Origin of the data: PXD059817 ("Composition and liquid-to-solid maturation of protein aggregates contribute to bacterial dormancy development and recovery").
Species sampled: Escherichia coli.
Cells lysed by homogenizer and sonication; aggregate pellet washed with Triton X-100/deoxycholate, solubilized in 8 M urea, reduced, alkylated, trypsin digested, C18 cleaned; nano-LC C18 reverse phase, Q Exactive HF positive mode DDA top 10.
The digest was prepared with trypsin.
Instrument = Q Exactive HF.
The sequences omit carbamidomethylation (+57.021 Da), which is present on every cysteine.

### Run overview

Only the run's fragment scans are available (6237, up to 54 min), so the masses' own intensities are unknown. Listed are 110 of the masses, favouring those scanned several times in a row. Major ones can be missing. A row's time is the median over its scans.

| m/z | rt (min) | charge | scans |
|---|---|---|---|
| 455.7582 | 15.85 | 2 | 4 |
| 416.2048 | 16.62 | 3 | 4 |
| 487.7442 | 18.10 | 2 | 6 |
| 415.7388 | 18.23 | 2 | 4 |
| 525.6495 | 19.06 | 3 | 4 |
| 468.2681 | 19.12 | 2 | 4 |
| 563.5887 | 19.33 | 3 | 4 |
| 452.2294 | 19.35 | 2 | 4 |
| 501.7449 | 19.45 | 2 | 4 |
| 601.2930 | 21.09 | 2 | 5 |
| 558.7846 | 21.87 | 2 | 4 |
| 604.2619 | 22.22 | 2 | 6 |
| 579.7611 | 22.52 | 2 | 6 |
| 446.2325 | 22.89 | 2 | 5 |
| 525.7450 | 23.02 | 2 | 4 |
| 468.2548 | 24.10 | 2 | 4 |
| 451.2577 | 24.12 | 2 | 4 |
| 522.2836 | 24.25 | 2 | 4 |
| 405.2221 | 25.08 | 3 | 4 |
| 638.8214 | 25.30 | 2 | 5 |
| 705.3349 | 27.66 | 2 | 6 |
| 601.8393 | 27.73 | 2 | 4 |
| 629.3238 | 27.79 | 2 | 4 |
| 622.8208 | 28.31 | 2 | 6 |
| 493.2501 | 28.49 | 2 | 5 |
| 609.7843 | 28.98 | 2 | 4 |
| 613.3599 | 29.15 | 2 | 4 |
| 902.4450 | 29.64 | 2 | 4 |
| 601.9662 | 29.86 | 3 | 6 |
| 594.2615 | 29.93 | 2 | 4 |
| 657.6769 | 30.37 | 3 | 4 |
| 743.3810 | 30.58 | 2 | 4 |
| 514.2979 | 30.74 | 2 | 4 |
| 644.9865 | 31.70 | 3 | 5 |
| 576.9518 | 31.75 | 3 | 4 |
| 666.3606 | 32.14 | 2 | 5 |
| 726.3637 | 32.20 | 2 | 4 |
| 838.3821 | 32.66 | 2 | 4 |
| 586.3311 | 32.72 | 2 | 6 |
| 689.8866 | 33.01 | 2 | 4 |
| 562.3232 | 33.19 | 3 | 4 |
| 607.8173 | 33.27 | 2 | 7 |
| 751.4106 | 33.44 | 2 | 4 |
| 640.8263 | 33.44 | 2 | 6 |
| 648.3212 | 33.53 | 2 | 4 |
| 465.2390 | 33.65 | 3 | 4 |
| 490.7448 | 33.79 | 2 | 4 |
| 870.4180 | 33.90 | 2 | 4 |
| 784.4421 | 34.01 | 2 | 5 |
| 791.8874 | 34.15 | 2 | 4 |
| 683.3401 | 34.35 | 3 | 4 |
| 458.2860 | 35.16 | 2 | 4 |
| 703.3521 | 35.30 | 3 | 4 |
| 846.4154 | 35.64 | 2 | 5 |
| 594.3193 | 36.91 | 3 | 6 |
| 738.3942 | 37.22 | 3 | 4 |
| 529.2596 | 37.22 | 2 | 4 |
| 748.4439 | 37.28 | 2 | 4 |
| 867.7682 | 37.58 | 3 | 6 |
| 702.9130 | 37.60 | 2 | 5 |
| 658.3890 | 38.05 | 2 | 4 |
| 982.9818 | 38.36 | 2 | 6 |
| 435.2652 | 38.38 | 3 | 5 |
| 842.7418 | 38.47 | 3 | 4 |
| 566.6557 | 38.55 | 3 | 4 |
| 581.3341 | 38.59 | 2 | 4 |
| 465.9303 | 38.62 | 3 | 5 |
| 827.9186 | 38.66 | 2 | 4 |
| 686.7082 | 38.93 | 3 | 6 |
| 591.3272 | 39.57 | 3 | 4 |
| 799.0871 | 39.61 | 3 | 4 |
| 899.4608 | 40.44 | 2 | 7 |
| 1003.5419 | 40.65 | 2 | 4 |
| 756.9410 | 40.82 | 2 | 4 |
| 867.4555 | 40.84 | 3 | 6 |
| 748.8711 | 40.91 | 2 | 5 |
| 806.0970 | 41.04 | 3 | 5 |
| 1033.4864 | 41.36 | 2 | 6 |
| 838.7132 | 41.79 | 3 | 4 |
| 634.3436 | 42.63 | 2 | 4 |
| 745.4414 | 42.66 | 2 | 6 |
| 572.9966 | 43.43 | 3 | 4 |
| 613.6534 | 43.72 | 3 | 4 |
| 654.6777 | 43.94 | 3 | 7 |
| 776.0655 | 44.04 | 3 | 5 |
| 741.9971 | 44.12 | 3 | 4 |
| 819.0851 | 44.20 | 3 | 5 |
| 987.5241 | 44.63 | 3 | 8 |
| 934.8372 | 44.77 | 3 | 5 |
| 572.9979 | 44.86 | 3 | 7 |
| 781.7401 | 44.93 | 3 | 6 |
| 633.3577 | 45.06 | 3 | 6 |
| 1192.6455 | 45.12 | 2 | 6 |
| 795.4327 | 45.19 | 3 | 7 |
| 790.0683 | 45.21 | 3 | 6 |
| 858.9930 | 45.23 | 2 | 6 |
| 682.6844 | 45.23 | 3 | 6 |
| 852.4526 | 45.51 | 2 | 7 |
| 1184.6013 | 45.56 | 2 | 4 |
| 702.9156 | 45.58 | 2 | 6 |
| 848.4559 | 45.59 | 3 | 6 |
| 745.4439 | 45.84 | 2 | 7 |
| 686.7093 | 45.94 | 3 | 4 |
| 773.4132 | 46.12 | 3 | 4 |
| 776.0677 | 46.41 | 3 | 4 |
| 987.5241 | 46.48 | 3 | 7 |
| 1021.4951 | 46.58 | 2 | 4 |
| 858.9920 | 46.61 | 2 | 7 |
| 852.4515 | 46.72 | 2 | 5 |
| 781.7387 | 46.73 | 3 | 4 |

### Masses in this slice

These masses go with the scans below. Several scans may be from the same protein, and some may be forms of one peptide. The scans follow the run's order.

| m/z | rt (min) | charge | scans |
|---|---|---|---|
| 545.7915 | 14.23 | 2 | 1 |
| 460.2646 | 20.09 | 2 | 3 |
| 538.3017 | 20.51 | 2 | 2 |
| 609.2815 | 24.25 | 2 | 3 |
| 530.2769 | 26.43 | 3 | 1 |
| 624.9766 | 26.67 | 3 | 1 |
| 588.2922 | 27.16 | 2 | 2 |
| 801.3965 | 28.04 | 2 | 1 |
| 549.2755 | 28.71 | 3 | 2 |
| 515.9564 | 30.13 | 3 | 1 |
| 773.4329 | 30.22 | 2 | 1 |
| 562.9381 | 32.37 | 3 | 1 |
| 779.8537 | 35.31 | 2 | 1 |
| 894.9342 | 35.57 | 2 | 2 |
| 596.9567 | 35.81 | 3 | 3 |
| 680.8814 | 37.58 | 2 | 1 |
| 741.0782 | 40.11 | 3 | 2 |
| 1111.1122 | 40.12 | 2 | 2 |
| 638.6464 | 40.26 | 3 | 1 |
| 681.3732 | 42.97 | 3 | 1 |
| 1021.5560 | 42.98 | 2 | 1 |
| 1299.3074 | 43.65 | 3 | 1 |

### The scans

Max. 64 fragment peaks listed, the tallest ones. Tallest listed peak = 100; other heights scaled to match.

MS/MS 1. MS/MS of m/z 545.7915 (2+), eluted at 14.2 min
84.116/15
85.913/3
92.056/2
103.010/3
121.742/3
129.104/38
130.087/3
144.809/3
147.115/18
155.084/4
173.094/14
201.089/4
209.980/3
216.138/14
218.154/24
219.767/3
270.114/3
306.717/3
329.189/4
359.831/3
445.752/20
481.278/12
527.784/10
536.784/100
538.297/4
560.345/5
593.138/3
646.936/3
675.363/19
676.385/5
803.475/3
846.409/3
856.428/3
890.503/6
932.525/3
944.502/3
Ions assigned: y1-H2O+ (129.104), y1-NH3+ (130.087), y1+ (147.115), a2+ (173.094), b2+ (201.089), int SK (216.138), y2+ (218.154), b3-H2O+ (270.114), y3-NH3+ (329.189), y8++ (445.752), y9++ (481.278), precursor-H2O++ (536.784), y5+ (560.345), y6+ (675.363), y7+ (803.475), b8-NH3+ (856.428), y8+ (890.503), y9-NH3+ (944.502)
Match: EASKDTLQAK
Confidence: 0.99
Protein: Aconitate hydratase A (acnA, P25516)

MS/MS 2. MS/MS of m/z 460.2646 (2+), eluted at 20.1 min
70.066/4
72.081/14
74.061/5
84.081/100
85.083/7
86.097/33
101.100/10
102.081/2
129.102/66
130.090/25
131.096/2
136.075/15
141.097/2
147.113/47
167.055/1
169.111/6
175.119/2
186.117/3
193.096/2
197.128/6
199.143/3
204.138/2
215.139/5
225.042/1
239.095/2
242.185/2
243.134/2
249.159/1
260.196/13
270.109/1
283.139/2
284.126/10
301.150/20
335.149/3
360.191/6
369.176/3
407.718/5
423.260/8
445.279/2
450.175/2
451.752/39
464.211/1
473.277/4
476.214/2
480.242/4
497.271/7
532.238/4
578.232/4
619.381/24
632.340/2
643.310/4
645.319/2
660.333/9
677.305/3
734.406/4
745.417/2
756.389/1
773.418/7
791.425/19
Ions assigned: imm(P) (70.066), imm(V) (72.081), imm(K-NH3) (84.081), imm(K-NH3) isotope (85.083), imm(L/I) (86.097), y1-H2O+ (129.102), imm(Y) (136.075), y1+ (147.113), int PV (197.128), y2-H2O+ (242.185), y2+ (260.196), int GDP (270.109), b3-H2O+ (283.139), b3-NH3+ (284.126), b3+ (301.150), int PVY (360.191), int GDPV (369.176), y3+ (423.260), precursor-NH3++ (451.752), int PVYL (473.277), b5-NH3+ (480.242), b5+ (497.271), y5+ (619.381), a6+ (632.340), b6-NH3+ (643.310), b6+ (660.333), y6+ (734.406), b7-NH3+ (756.389), b7+ (773.418), y7+ (791.425)
Match: KGDPVYLK
Confidence: 0.99
Protein: Aconitate hydratase A (acnA, P25516)

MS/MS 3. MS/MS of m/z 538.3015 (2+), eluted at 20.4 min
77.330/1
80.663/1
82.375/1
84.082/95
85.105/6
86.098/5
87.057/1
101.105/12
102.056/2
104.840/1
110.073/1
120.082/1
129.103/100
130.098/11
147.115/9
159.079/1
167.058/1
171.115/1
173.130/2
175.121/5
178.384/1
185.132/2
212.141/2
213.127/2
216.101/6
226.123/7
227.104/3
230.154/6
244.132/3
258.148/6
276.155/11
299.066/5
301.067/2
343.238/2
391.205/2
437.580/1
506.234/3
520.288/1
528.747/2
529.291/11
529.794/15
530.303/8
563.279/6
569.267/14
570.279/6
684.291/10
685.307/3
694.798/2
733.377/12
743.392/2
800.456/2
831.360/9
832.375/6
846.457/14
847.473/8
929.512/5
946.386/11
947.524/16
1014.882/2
Ions assigned: imm(K-NH3) (84.082), imm(L/I) (86.098), imm(E) (102.056), y1-H2O+ (129.103), y1+ (147.115), b2-H2O+ (212.141), b2-NH3+ (213.127), b2+ (230.154), y2-H2O+ (258.148), y2+ (276.155), b3+ (343.238), precursor-H2O++ (529.291), precursor-NH3++ (529.794), y5+ (563.279), y7+ (733.377), b8+ (800.456), y8+ (846.457), b9+ (929.512), y9+ (947.524)
Match: KTLGLTGEEK
Confidence: 0.90
Protein: Aconitate hydratase A (acnA, P25516)

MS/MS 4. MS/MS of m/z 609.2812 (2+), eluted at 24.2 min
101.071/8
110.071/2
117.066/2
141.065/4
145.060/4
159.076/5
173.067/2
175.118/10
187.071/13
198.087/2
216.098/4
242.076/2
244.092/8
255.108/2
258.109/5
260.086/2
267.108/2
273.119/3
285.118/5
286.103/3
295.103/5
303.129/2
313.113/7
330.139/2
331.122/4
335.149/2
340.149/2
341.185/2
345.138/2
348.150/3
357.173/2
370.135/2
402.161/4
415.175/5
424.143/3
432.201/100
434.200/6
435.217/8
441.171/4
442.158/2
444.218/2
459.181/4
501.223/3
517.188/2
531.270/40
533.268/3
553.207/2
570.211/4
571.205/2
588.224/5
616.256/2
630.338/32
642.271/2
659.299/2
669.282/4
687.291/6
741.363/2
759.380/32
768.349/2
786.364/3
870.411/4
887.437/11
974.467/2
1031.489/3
Ions assigned: imm(Q) (101.071), int GS-CO (117.066), int GS (145.060), a2+ (159.076), y1+ (175.118), b2+ (187.071), a3+ (216.098), int DGS-H2O (242.076), b3+ (244.092), int GSQ-H2O (255.108), int QE (258.109), int DGS (260.086), int GSQ (273.119), a4+ (303.129), b4-H2O+ (313.113), b4+ (331.122), y2+ (335.149), int SQE (345.138), int QEV (357.173), int GSQE (402.161), y3-NH3+ (415.175), y3+ (432.201), y7-H2O++ (435.217), b5-H2O+ (441.171), b5-NH3+ (442.158), y7++ (444.218), b5+ (459.181), y4+ (531.270), b6-H2O+ (570.211), b6+ (588.224), y5+ (630.338), a7+ (659.299), b7-H2O+ (669.282), b7+ (687.291), y6-H2O+ (741.363), y6+ (759.380), b8-H2O+ (768.349), b8+ (786.364), y7-NH3+ (870.411), y7+ (887.437), y8+ (974.467), y9+ (1031.489)
Match: ADGSQEVVPCR
Confidence: 0.99
Protein: Aconitate hydratase A (acnA, P25516)

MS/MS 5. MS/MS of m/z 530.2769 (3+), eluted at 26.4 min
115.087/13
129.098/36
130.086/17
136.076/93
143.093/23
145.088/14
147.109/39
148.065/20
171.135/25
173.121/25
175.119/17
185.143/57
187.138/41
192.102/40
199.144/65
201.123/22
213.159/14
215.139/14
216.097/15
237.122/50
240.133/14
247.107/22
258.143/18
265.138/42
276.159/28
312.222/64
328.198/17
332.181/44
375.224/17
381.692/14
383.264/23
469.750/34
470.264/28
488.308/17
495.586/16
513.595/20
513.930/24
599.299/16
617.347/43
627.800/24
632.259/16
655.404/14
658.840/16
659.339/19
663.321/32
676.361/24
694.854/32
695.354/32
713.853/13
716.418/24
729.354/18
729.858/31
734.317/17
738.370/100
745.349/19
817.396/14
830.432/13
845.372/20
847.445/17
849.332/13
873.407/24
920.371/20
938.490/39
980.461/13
Ions assigned: y1-NH3+ (130.086), b2+ (201.123), b3-H2O+ (240.133), b3+ (258.143), y2+ (276.159), y3+ (375.224), int QVEL (470.264), y4+ (488.308), y5+ (617.347), y12++ (694.854), y12++ isotope (695.354), y6+ (716.418), y13-NH3++ (729.858), y13++ (738.370), b7+ (745.349), b8+ (873.407)
Match: LSGRSEDQVELVEK
Confidence: 0.99
Protein: Aconitate hydratase A (acnA, P25516)

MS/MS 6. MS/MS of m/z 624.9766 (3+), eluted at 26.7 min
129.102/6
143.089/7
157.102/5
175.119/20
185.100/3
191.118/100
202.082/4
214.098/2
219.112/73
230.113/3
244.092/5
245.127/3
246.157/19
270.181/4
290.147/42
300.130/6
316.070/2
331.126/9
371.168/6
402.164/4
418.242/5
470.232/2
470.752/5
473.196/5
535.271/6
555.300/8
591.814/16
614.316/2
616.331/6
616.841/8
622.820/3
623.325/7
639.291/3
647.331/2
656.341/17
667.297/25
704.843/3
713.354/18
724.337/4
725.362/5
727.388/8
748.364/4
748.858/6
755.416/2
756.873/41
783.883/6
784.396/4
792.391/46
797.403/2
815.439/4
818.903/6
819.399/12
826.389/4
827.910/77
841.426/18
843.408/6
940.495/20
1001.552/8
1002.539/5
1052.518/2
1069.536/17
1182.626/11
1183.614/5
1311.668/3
Ions assigned: y1+ (175.119), a2+ (191.118), int SN (202.082), b2+ (219.112), int AAS (230.113), int NE (244.092), b3+ (290.147), int SNE (331.126), int ASNE (402.164), y3+ (418.242), y8++ (470.752), y9++ (535.271), y4+ (555.300), y10++ (591.814), y11-H2O++ (647.331), y5+ (656.341), y12-NH3++ (704.843), y12++ (713.354), y6+ (727.388), y13-NH3++ (748.364), y13++ (756.873), b15-NH3++ (783.883), b15++ (792.391), y15-H2O++ (818.903), y15-NH3++ (819.399), y15++ (827.910), y7+ (841.426), y8+ (940.495), y9-NH3+ (1052.518), y9+ (1069.536), y10+ (1182.626), y11+ (1311.668)
Match: AFAASNELEVNATHKDR
Confidence: 0.99
Protein: Aconitate hydratase A (acnA, P25516)

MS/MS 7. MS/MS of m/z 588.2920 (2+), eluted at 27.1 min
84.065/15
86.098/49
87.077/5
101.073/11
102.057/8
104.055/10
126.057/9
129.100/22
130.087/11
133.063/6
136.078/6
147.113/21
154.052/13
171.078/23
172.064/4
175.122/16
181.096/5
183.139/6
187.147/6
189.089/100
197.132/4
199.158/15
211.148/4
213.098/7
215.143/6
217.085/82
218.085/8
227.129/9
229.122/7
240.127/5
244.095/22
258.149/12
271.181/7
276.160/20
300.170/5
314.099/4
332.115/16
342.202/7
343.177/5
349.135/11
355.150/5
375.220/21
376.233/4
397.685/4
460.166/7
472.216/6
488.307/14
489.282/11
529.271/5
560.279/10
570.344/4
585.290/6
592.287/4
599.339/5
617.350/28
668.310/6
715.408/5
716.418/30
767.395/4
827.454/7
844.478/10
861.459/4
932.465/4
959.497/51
Against scan 5, the neutral mass is about 413.24 Da lighter. Recurring here: scan 5's y3+, y4+, y5+ and y6+. Shifted by that mass: that scan's b8+ to 460.166 (b4+ here).
Ions assigned: imm(L/I) (86.098), y1-NH3+ (130.087), y1+ (147.113), a2+ (189.089), b2+ (217.085), int DQ (244.095), y5-H2O++ (300.170), b3-H2O+ (314.099), int VEL (342.202), y3+ (375.220), b4+ (460.166), y4+ (488.307), y5-H2O+ (599.339), y5+ (617.350), y6+ (716.418), y7-NH3+ (827.454), y7+ (844.478), y8+ (959.497)
Match: SEDQVELVEK
Confidence: 0.99
Protein: Aconitate hydratase A (acnA, P25516)

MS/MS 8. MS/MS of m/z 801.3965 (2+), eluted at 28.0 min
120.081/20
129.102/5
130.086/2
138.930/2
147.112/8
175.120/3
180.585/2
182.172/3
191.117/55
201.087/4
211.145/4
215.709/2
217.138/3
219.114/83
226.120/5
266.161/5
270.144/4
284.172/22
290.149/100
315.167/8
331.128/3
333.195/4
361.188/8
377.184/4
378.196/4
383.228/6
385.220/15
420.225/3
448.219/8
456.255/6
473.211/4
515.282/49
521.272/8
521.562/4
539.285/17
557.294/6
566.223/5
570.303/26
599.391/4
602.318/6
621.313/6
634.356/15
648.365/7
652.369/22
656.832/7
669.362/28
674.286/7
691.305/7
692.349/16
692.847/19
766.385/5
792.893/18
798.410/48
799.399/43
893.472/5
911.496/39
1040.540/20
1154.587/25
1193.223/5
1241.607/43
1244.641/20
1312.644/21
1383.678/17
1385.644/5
Relative to scan 6, this peptide measures about 271.13 Da lighter. Shared peaks include scan 6's b2+ and b3+. Moved by the same mass: scan 6's y3+ to 147.112 (y1+ here), y4+ to 284.172 (y2+ here), y5+ to 385.220 (y3+ here), y6+ to 456.255 (y4+ here), y7+ to 570.303 (y5+ here).
Ions assigned: imm(F) (120.081), y1-H2O+ (129.102), y1-NH3+ (130.086), y1+ (147.112), a2+ (191.117), b2+ (219.114), y2-H2O+ (266.161), y2+ (284.172), b3+ (290.149), int SNE (331.128), a4+ (333.195), b4+ (361.188), int FAAS (377.184), y3+ (385.220), a5+ (420.225), b5+ (448.219), y4+ (456.255), y5+ (570.303), y11++ (621.313), y12++ (656.832), y6+ (669.362), b7-NH3+ (674.286), b7+ (691.305), y13++ (692.349), y13++ isotope (692.847), precursor-NH3++ (792.893), y7+ (798.410), y8-H2O+ (893.472), y8+ (911.496), y9+ (1040.540), y10+ (1154.587), y11+ (1241.607), y12+ (1312.644), y13+ (1383.678)
Match: AFAASNELEVNATHK
Confidence: 0.99
Protein: Aconitate hydratase A (acnA, P25516)

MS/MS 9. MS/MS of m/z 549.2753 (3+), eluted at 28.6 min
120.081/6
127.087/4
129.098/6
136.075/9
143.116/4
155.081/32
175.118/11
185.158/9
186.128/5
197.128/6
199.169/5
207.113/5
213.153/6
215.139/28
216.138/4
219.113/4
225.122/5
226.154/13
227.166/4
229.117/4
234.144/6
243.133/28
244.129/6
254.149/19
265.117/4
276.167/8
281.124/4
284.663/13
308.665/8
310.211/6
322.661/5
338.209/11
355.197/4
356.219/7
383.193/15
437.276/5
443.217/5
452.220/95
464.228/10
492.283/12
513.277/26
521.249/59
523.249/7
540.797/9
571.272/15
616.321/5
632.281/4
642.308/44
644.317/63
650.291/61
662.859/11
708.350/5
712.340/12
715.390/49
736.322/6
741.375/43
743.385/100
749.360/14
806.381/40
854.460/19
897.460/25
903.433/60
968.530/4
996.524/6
Ions assigned: b2-NH3++ (127.087), int PG (155.081), y1+ (175.118), int VP (197.128), int VE (229.117), int VPG (254.149), y2+ (276.167), b5++ (322.661), int PGVE (383.193), y9-H2O++ (443.217), y9++ (452.220), y4+ (464.228), b4+ (513.277), y5+ (521.249), a5+ (616.321), y6-H2O+ (632.281), b5+ (644.317), y6+ (650.291), a6+ (715.390), b6+ (743.385), y7+ (749.360), y8+ (806.381), b8+ (897.460), y9+ (903.433), a9+ (968.530), b9+ (996.524)
Match: IRNEMVPGVEGGMTR
Confidence: 0.99
Protein: Aconitate hydratase A (acnA, P25516)

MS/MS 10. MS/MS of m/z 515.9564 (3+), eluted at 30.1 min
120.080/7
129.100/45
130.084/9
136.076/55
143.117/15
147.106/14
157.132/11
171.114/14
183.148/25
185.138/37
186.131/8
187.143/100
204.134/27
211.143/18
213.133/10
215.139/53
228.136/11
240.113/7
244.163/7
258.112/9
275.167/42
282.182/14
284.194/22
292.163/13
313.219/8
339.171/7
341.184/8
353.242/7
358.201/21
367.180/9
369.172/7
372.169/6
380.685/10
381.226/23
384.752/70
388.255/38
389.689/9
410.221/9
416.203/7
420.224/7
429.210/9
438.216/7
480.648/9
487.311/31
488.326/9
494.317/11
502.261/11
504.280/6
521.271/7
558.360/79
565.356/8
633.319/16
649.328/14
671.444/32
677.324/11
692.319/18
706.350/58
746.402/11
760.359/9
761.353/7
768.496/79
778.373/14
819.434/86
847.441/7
Ions assigned: y1-NH3+ (130.084), imm(Y) (136.076), int AV-CO (143.117), int AV (171.114), int PL-CO (183.148), y2+ (204.134), int PL (211.143), y5++ (244.163), int PLA (282.182), int LAV (284.194), b2+ (292.163), b6-H2O++ (380.685), y8++ (384.752), y4+ (388.255), b6++ (389.689), b3+ (420.224), b7-H2O++ (429.210), b7++ (438.216), b9-H2O++ (521.271), y6+ (558.360), a5+ (649.328), y7+ (671.444), b5+ (677.324), b6-H2O+ (760.359), y8+ (768.496), b6+ (778.373)
Match: YKQEQTPLAVIAGK
Confidence: 0.99
Protein: Aconitate hydratase A (acnA, P25516)

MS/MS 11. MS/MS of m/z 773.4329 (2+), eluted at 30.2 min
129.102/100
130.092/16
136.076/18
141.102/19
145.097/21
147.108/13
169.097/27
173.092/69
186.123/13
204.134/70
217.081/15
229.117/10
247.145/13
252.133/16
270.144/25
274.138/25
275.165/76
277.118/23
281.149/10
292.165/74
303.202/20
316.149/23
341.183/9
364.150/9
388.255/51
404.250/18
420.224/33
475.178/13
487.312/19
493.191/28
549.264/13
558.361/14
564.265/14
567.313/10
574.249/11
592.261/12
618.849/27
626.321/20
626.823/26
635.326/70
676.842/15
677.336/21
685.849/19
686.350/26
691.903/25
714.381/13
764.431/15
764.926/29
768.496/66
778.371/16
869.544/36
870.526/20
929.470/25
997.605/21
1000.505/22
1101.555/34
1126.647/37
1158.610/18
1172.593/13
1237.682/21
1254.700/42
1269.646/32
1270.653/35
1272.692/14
Same neutral mass as scan 10, in a different charge state and at about the same time. Recurring here: that scan's b2+, b3+, b6+, y2+, y4+, y6+ and y8+.
Ions assigned: y1-H2O+ (129.102), imm(Y) (136.076), y2-H2O+ (186.123), y2+ (204.134), b2+ (292.165), y4+ (388.255), b3+ (420.224), b4+ (549.264), y6+ (558.361), y12-H2O++ (618.849), y13++ (691.903), precursor-H2O++ (764.431), precursor-NH3++ (764.926), y8+ (768.496), b6+ (778.371), y9+ (869.544), y10+ (997.605), y11+ (1126.647), b10+ (1158.610), y12-NH3+ (1237.682), y12+ (1254.700)
Match: YKQEQTPLAVIAGK
Confidence: 0.99
Protein: Aconitate hydratase A (acnA, P25516)

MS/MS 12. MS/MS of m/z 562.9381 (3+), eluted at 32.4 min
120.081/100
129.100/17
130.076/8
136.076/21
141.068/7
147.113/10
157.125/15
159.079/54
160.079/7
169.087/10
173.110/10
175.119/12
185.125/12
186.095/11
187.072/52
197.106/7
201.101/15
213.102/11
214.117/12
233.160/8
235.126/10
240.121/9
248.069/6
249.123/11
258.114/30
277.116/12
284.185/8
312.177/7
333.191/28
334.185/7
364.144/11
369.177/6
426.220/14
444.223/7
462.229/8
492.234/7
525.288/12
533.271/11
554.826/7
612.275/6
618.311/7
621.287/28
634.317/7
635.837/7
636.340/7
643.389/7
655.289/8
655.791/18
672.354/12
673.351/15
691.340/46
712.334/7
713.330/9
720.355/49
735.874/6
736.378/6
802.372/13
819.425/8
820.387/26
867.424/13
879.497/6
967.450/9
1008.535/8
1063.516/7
Ions assigned: imm(F) (120.081), imm(Y) (136.076), y1+ (147.113), y2+ (333.191), y3-H2O+ (444.223), y3+ (462.229), y4+ (533.271), b5+ (621.287), y5+ (634.317), y6+ (691.340), b6+ (720.355), y7-H2O+ (802.372), y7+ (820.387), b7+ (867.424), y8+ (967.450)
Match: KEYAEVFEGTAEWK
Confidence: 0.99
Protein: Aconitate hydratase A (acnA, P25516)

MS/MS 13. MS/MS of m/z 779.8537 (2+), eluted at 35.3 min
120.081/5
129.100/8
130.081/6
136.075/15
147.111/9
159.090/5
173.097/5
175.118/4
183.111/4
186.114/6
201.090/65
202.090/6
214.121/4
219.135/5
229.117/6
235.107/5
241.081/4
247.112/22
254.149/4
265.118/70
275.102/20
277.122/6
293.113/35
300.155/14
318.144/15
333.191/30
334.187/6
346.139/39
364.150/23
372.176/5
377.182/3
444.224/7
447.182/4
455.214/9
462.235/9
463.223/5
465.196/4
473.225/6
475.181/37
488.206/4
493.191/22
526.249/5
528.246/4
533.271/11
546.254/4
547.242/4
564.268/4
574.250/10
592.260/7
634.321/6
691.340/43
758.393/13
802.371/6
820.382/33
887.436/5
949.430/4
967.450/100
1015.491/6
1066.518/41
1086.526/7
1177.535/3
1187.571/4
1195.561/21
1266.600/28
Against scan 12, the neutral mass is about 128.10 Da lighter. Recurring here: that scan's y1+, y2+, y3+, y4+, y5+, y6+, y7+ and y8+. Shifted by that mass: that scan's b5+ to 493.191 (b4+ here), b6+ to 592.260 (b5+ here).
Ions assigned: imm(F) (120.081), y1-H2O+ (129.100), imm(Y) (136.075), y1+ (147.111), imm(W) (159.090), int EV (229.117), int YA (235.107), a2+ (265.118), b2-H2O+ (275.102), b2+ (293.113), int AEV (300.155), y2+ (333.191), b3-H2O+ (346.139), b3+ (364.150), y3-H2O+ (444.224), y3+ (462.235), a4+ (465.196), b4-H2O+ (475.181), b4+ (493.191), y4+ (533.271), a5+ (564.268), b5-H2O+ (574.250), b5+ (592.260), y5+ (634.321), y6+ (691.340), y7-H2O+ (802.371), y7+ (820.382), y8+ (967.450), y9+ (1066.518), y10+ (1195.561), y11+ (1266.600)
Match: EYAEVFEGTAEWK
Confidence: 0.99
Protein: Aconitate hydratase A (acnA, P25516)

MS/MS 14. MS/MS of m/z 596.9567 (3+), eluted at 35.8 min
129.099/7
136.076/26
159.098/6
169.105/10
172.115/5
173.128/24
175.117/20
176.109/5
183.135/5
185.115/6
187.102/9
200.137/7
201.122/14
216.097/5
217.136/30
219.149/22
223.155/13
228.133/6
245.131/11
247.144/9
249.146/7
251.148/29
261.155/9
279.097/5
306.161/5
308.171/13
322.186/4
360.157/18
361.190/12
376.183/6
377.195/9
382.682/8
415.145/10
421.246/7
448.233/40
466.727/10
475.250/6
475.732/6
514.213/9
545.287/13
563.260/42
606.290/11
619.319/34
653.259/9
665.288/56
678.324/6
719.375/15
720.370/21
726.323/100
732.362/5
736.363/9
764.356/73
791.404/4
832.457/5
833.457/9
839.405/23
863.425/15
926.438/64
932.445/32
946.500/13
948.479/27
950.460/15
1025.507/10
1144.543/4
Ions assigned: imm(Y) (136.076), int SI-CO (173.128), y1+ (175.117), int SI (201.122), a2+ (223.155), b2+ (251.148), int YD (279.097), y2+ (306.161), y3+ (377.195), b7++ (382.682), int PDSD (415.145), y4+ (448.233), b9-H2O++ (466.727), b9++ (475.732), int PDSDV (514.213), y5+ (563.260), b6+ (665.288), y6+ (726.323), a7+ (736.363), b7+ (764.356), y7+ (839.405), b8+ (863.425), y8+ (926.438), b9-H2O+ (932.445), b9+ (950.460), y9+ (1025.507)
Match: HLPDSDVVSIYDAAMR
Confidence: 0.99
Protein: Aconitate hydratase A (acnA, P25516)

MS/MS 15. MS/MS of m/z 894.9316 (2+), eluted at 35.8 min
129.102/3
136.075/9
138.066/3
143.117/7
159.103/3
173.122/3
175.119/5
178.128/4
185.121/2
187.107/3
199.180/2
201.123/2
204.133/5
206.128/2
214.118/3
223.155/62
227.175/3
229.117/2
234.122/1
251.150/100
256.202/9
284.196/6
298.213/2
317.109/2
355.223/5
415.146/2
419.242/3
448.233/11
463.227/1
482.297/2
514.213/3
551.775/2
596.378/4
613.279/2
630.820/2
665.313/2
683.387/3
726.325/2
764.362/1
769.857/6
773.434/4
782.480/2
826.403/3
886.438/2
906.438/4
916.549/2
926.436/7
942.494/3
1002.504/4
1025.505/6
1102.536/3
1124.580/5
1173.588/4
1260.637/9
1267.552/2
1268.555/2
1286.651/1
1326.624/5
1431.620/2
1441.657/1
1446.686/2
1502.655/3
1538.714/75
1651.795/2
The same neutral mass as scan 14, at another charge and at about the same time. Shared peaks include that scan's b2+, b7+, y1+, y4+, y6+, y8+ and y9+.
Ions assigned: imm(Y) (136.075), y1+ (175.119), int VS (187.107), int SI (201.123), a2+ (223.155), b2+ (251.150), int PDSD (415.146), y4+ (448.233), b4+ (463.227), int PDSDV (514.213), int PDSDVV (613.279), y6+ (726.325), b7+ (764.362), y14++ (769.857), y15++ (826.403), y8+ (926.436), y9+ (1025.505), y10+ (1124.580), y12+ (1326.624), y13+ (1441.657), y14+ (1538.714), y15+ (1651.795)
Match: HLPDSDVVSIYDAAMR
Confidence: 0.99
Protein: Aconitate hydratase A (acnA, P25516)

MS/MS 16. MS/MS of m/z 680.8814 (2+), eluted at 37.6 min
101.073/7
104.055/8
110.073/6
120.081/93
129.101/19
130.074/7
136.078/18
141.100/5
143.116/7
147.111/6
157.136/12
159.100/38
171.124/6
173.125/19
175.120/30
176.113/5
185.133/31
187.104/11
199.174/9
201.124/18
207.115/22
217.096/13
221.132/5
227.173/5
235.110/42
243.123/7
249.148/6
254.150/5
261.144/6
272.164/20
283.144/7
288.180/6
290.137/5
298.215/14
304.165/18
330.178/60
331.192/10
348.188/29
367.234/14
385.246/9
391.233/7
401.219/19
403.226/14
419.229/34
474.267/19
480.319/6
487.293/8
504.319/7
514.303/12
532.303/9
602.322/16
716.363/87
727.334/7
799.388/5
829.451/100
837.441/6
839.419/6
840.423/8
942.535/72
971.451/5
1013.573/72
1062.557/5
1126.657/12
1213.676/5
Ions assigned: imm(F) (120.081), y1+ (175.120), int SI (201.124), a2+ (207.115), b2-H2O+ (217.096), int LL (227.173), b2+ (235.110), int IAL (298.215), y2+ (304.165), b3-H2O+ (330.178), b3+ (348.188), int SIAL (385.246), a4+ (391.233), b4-H2O+ (401.219), y3+ (403.226), b4+ (419.229), y4+ (474.267), a5+ (504.319), b5-H2O+ (514.303), b5+ (532.303), y5+ (602.322), y6+ (716.363), y7+ (829.451), y8+ (942.535), y9+ (1013.573), y10+ (1126.657), y11+ (1213.676)
Match: FSIALLNQAVER
Confidence: 0.99
Protein: Protein YdcF (ydcF, P34209)

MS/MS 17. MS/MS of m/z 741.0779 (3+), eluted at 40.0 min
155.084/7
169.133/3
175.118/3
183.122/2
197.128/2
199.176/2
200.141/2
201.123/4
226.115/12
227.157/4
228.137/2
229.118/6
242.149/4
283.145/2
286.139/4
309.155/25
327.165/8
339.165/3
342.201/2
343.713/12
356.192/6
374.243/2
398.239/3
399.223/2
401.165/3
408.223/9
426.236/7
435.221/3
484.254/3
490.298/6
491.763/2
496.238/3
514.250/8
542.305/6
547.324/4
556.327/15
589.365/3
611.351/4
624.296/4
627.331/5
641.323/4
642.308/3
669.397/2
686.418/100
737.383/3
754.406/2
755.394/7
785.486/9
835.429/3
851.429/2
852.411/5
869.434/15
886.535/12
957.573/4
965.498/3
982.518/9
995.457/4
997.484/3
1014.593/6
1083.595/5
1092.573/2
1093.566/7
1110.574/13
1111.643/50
Ions assigned: int VP-CO (169.133), y1+ (175.118), int VP (197.128), a2+ (201.123), b2+ (229.118), int LQ (242.149), int DIG (286.139), int PGAT (327.165), b3+ (342.201), y6++ (343.713), int LQN (356.192), b4+ (399.223), int DIGD (401.165), int PGATV (426.236), int QNLQ (484.254), y4+ (490.298), b5-H2O+ (496.238), b5+ (514.250), y11-H2O++ (547.324), y11++ (556.327), y5+ (589.365), y12-H2O++ (611.351), b6+ (627.331), y6-NH3+ (669.397), y6+ (686.418), b7-H2O+ (737.383), b7+ (755.394), y7+ (785.486), b8-H2O+ (851.429), b8-NH3+ (852.411), b8+ (869.434), y8+ (886.535), y9+ (957.573), b9-NH3+ (965.498), b9+ (982.518), y10+ (1014.593), b10-H2O+ (1092.573), b10+ (1110.574), y11+ (1111.643)
Match: IDIGDLQNLQPGATVPVTLTR
Confidence: 0.99
Protein: Aconitate hydratase A (acnA, P25516)

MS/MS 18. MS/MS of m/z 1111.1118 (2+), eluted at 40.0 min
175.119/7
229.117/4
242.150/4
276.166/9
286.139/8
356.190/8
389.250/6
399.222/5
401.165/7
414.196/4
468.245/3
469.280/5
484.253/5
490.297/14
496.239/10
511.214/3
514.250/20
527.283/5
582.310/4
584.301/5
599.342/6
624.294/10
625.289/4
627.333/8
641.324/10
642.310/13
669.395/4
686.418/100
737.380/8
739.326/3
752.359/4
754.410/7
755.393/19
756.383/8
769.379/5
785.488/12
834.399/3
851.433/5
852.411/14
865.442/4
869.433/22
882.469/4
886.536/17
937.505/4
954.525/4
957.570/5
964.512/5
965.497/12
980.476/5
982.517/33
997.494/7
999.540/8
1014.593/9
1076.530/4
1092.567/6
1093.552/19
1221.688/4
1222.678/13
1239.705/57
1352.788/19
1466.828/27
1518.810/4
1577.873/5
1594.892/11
Same neutral mass as scan 17, at another charge and at about the same time. Shared peaks include that scan's b9+, y1+, y4+, y6+, y7+, y8+, y9+ and y10+.
Ions assigned: y1+ (175.119), b2+ (229.117), int LQ (242.150), y2+ (276.166), int DIG (286.139), int LQN (356.190), y3+ (389.250), b4+ (399.222), int DIGD (401.165), int GDLQ (414.196), int QNLQ (484.253), y4+ (490.297), b5-H2O+ (496.239), b5+ (514.250), a6+ (599.342), b6+ (627.333), y6-NH3+ (669.395), y6+ (686.418), b7-H2O+ (737.380), b7+ (755.393), y7+ (785.488), b8-NH3+ (852.411), b8+ (869.433), y8+ (886.536), a9+ (954.525), y9+ (957.570), b9-H2O+ (964.512), b9-NH3+ (965.497), b9+ (982.517), y10+ (1014.593), b10-H2O+ (1092.567), b10-NH3+ (1093.552), y12-H2O+ (1221.688), y12-NH3+ (1222.678), y12+ (1239.705), y13+ (1352.788), y14+ (1466.828), y15-NH3+ (1577.873), y15+ (1594.892)
Match: IDIGDLQNLQPGATVPVTLTR
Confidence: 0.98
Protein: Aconitate hydratase A (acnA, P25516)

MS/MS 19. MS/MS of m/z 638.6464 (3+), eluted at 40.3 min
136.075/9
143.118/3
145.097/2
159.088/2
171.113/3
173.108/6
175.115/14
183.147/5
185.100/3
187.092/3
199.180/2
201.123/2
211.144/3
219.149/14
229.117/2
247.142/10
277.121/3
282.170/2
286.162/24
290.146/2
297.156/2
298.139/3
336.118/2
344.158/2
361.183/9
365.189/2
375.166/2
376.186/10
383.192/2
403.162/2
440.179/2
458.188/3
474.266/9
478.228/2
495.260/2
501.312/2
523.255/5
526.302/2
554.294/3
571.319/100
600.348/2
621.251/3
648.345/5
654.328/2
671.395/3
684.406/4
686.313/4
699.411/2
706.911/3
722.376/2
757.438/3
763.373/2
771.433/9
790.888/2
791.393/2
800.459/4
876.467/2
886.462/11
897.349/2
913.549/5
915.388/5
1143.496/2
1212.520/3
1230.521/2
Ions assigned: imm(Y) (136.075), int GL-CO (143.118), int GL (171.113), int LP-CO (183.147), int SL (201.123), int LP (211.144), a2+ (219.149), int VE (229.117), b2+ (247.142), y5++ (286.162), y2+ (290.146), int YGD (336.118), y3-NH3+ (344.158), y3+ (361.183), b3+ (376.186), int EFY (440.179), y4+ (474.266), a4+ (495.260), b4+ (523.255), y5-NH3+ (554.294), y5+ (571.319), y6+ (684.406), b5+ (686.313), y7+ (771.433), y8+ (886.462), b8+ (915.388), b10+ (1143.496), b11-H2O+ (1212.520), b11+ (1230.521)
Match: FVEFYGDGLDSLPLADR
Confidence: 0.99
Protein: Aconitate hydratase A (acnA, P25516)

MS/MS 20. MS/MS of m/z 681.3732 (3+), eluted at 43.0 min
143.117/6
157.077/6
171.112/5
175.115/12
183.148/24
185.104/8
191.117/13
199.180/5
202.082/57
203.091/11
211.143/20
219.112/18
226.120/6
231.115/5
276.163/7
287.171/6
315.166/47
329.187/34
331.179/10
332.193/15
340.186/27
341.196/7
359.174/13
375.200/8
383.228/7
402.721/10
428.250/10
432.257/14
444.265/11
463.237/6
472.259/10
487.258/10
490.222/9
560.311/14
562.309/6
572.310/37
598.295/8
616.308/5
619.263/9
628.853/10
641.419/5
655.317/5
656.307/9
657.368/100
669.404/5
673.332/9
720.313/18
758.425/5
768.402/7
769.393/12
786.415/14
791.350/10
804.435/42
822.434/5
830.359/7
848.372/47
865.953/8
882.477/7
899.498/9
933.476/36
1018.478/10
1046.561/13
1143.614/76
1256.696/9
Ions assigned: int IG-CO (143.117), int IG (171.112), int LP-CO (183.148), b2+ (202.082), int LP (211.143), int PQ (226.120), y2+ (276.163), a3+ (287.171), b3+ (315.166), y6++ (329.187), int PLE (340.186), int IGMG (359.174), y7++ (402.721), b4+ (428.250), y4+ (432.257), y5+ (560.311), y10++ (572.310), b6-H2O+ (598.295), b6+ (616.308), y11++ (628.853), b7-H2O+ (655.317), b7-NH3+ (656.307), y6+ (657.368), b7+ (673.332), a8+ (758.425), b8-H2O+ (768.402), b8-NH3+ (769.393), b8+ (786.415), y7+ (804.435), b9-NH3+ (882.477), b9+ (899.498), y8+ (933.476), y9+ (1046.561), y10+ (1143.614), y11+ (1256.696)
Match: SNLIGMGILPLEFPQGVTR
Confidence: 0.99
Protein: Aconitate hydratase A (acnA, P25516)

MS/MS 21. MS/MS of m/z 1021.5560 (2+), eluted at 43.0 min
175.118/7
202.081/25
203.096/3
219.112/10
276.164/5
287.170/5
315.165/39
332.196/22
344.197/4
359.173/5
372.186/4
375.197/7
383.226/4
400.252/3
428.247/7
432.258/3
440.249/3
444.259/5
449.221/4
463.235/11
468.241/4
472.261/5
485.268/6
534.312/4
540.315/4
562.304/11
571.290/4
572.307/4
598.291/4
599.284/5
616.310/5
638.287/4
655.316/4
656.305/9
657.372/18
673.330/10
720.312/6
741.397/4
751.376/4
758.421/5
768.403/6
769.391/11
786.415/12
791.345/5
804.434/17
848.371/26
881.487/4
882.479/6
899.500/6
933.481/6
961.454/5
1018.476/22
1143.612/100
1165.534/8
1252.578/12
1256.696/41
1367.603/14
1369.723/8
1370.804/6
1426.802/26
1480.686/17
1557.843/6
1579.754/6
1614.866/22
Same neutral mass as scan 20, at another charge and at about the same time. Recurring here: that scan's y2+, y4+, y6+, y7+, y8+, y10+, y10++ and y11+.
Ions assigned: y1+ (175.118), b2+ (202.081), y2+ (276.164), a3+ (287.170), b3+ (315.165), int IGMG (359.173), a4+ (400.252), b4+ (428.247), y4+ (432.258), b5-NH3+ (468.241), b5+ (485.268), y10++ (572.307), b6-NH3+ (599.284), b6+ (616.310), b7-H2O+ (655.316), b7-NH3+ (656.305), y6+ (657.372), b7+ (673.330), a8+ (758.421), b8-H2O+ (768.403), b8-NH3+ (769.391), b8+ (786.415), y7+ (804.434), b9-H2O+ (881.487), b9-NH3+ (882.479), b9+ (899.500), y8+ (933.481), y10+ (1143.612), y11+ (1256.696), y13+ (1426.802), y14+ (1557.843), y15+ (1614.866)
Match: SNLIGMGILPLEFPQGVTR
Confidence: 0.99
Protein: Aconitate hydratase A (acnA, P25516)
Likely co-fragmented peptide: AFIMVLDSFGIGATEDAER, charge 2, m/z 1021.50; its peaks: b2+ (219.112), b3+ (332.196), y3+ (375.197), b4+ (463.235), b5+ (562.304), y6+ (720.312), y7+ (791.345), y8+ (848.371), y9+ (961.454), y10+ (1018.476), y12+ (1252.578), y13+ (1367.603), y14+ (1480.686), y15+ (1579.754)

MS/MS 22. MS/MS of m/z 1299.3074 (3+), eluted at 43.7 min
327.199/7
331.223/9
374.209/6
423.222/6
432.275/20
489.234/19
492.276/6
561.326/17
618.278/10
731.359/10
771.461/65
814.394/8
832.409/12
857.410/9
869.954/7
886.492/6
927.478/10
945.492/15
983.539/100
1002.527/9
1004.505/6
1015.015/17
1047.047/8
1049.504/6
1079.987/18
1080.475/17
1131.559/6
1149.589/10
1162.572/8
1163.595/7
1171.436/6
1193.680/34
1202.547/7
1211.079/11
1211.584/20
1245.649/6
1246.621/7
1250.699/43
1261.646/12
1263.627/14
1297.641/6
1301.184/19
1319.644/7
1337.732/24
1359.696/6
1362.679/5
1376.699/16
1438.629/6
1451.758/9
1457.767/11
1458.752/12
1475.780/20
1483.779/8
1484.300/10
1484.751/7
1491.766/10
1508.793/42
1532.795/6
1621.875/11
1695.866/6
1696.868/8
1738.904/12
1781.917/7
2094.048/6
Ions assigned: int PYL (374.209), int PLPD (423.222), y4+ (432.275), int PYLD (489.234), y9++ (492.276), y5+ (561.326), int PYLDE (618.278), int PYLDEL (731.359), y7+ (771.461), b7-H2O+ (814.394), b7+ (832.409), y8+ (886.492), b8-H2O+ (927.478), b8+ (945.492), y9+ (983.539), b9+ (1002.527), b10-H2O+ (1131.559), b10+ (1149.589), y11+ (1193.680), y23-NH3++ (1202.547), y23++ (1211.079), y23++ isotope (1211.584), y12+ (1250.699), b11+ (1263.627), y13+ (1337.732), b12-NH3+ (1359.696), b12+ (1376.699), y14+ (1451.758), b13-H2O+ (1457.767), b13-NH3+ (1458.752), b13+ (1475.780), y15-NH3+ (1491.766), y15+ (1508.793), b14+ (1532.795), y16+ (1621.875), b15+ (1695.866), b15+ isotope (1696.868), y17+ (1781.917)
Match: LTPYLDELGFNLVGYGCTTCIGNSGPLPDPIETAIK
Confidence: 0.99
Protein: Aconitate hydratase A (acnA, P25516)

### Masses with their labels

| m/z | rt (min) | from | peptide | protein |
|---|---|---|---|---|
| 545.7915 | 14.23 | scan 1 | EASKDTLQAK | acnA |
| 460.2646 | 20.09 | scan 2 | KGDPVYLK | acnA |
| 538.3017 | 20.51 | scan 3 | KTLGLTGEEK | acnA |
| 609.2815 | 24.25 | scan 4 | ADGSQEVVPCR | acnA |
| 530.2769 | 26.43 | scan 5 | LSGRSEDQVELVEK | acnA |
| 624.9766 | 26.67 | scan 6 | AFAASNELEVNATHKDR | acnA |
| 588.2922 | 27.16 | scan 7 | SEDQVELVEK | acnA |
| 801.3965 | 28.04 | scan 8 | AFAASNELEVNATHK | acnA |
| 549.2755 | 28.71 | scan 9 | IRNEMVPGVEGGMTR | acnA |
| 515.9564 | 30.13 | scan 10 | YKQEQTPLAVIAGK | acnA |
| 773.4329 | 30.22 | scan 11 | YKQEQTPLAVIAGK | acnA |
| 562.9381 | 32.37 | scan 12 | KEYAEVFEGTAEWK | acnA |
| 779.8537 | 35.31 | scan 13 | EYAEVFEGTAEWK | acnA |
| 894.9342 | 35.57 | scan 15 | HLPDSDVVSIYDAAMR | acnA |
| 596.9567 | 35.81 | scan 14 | HLPDSDVVSIYDAAMR | acnA |
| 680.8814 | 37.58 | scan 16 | FSIALLNQAVER | ydcF |
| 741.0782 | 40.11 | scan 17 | IDIGDLQNLQPGATVPVTLTR | acnA |
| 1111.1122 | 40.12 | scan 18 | IDIGDLQNLQPGATVPVTLTR | acnA |
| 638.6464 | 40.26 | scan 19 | FVEFYGDGLDSLPLADR | acnA |
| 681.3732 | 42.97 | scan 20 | SNLIGMGILPLEFPQGVTR | acnA |
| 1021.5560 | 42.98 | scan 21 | SNLIGMGILPLEFPQGVTR | acnA |
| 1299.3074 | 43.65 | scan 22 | LTPYLDELGFNLVGYGCTTCIGNSGPLPDPIETAIK | acnA |

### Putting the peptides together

- Scans 1, 2, 3, 4, 5, 6, 7, 8, 9, 10, 11, 12, 13, 14, 15, 17, 18, 19, 20, 21 and 22: 17 peptides of Aconitate hydratase A (acnA, P25516). These scans cover residues 7-16, 284-300, 329-342, 392-408, 485-520, 578-585, 608-621, 726-770 and 804-864 of its 891 residues.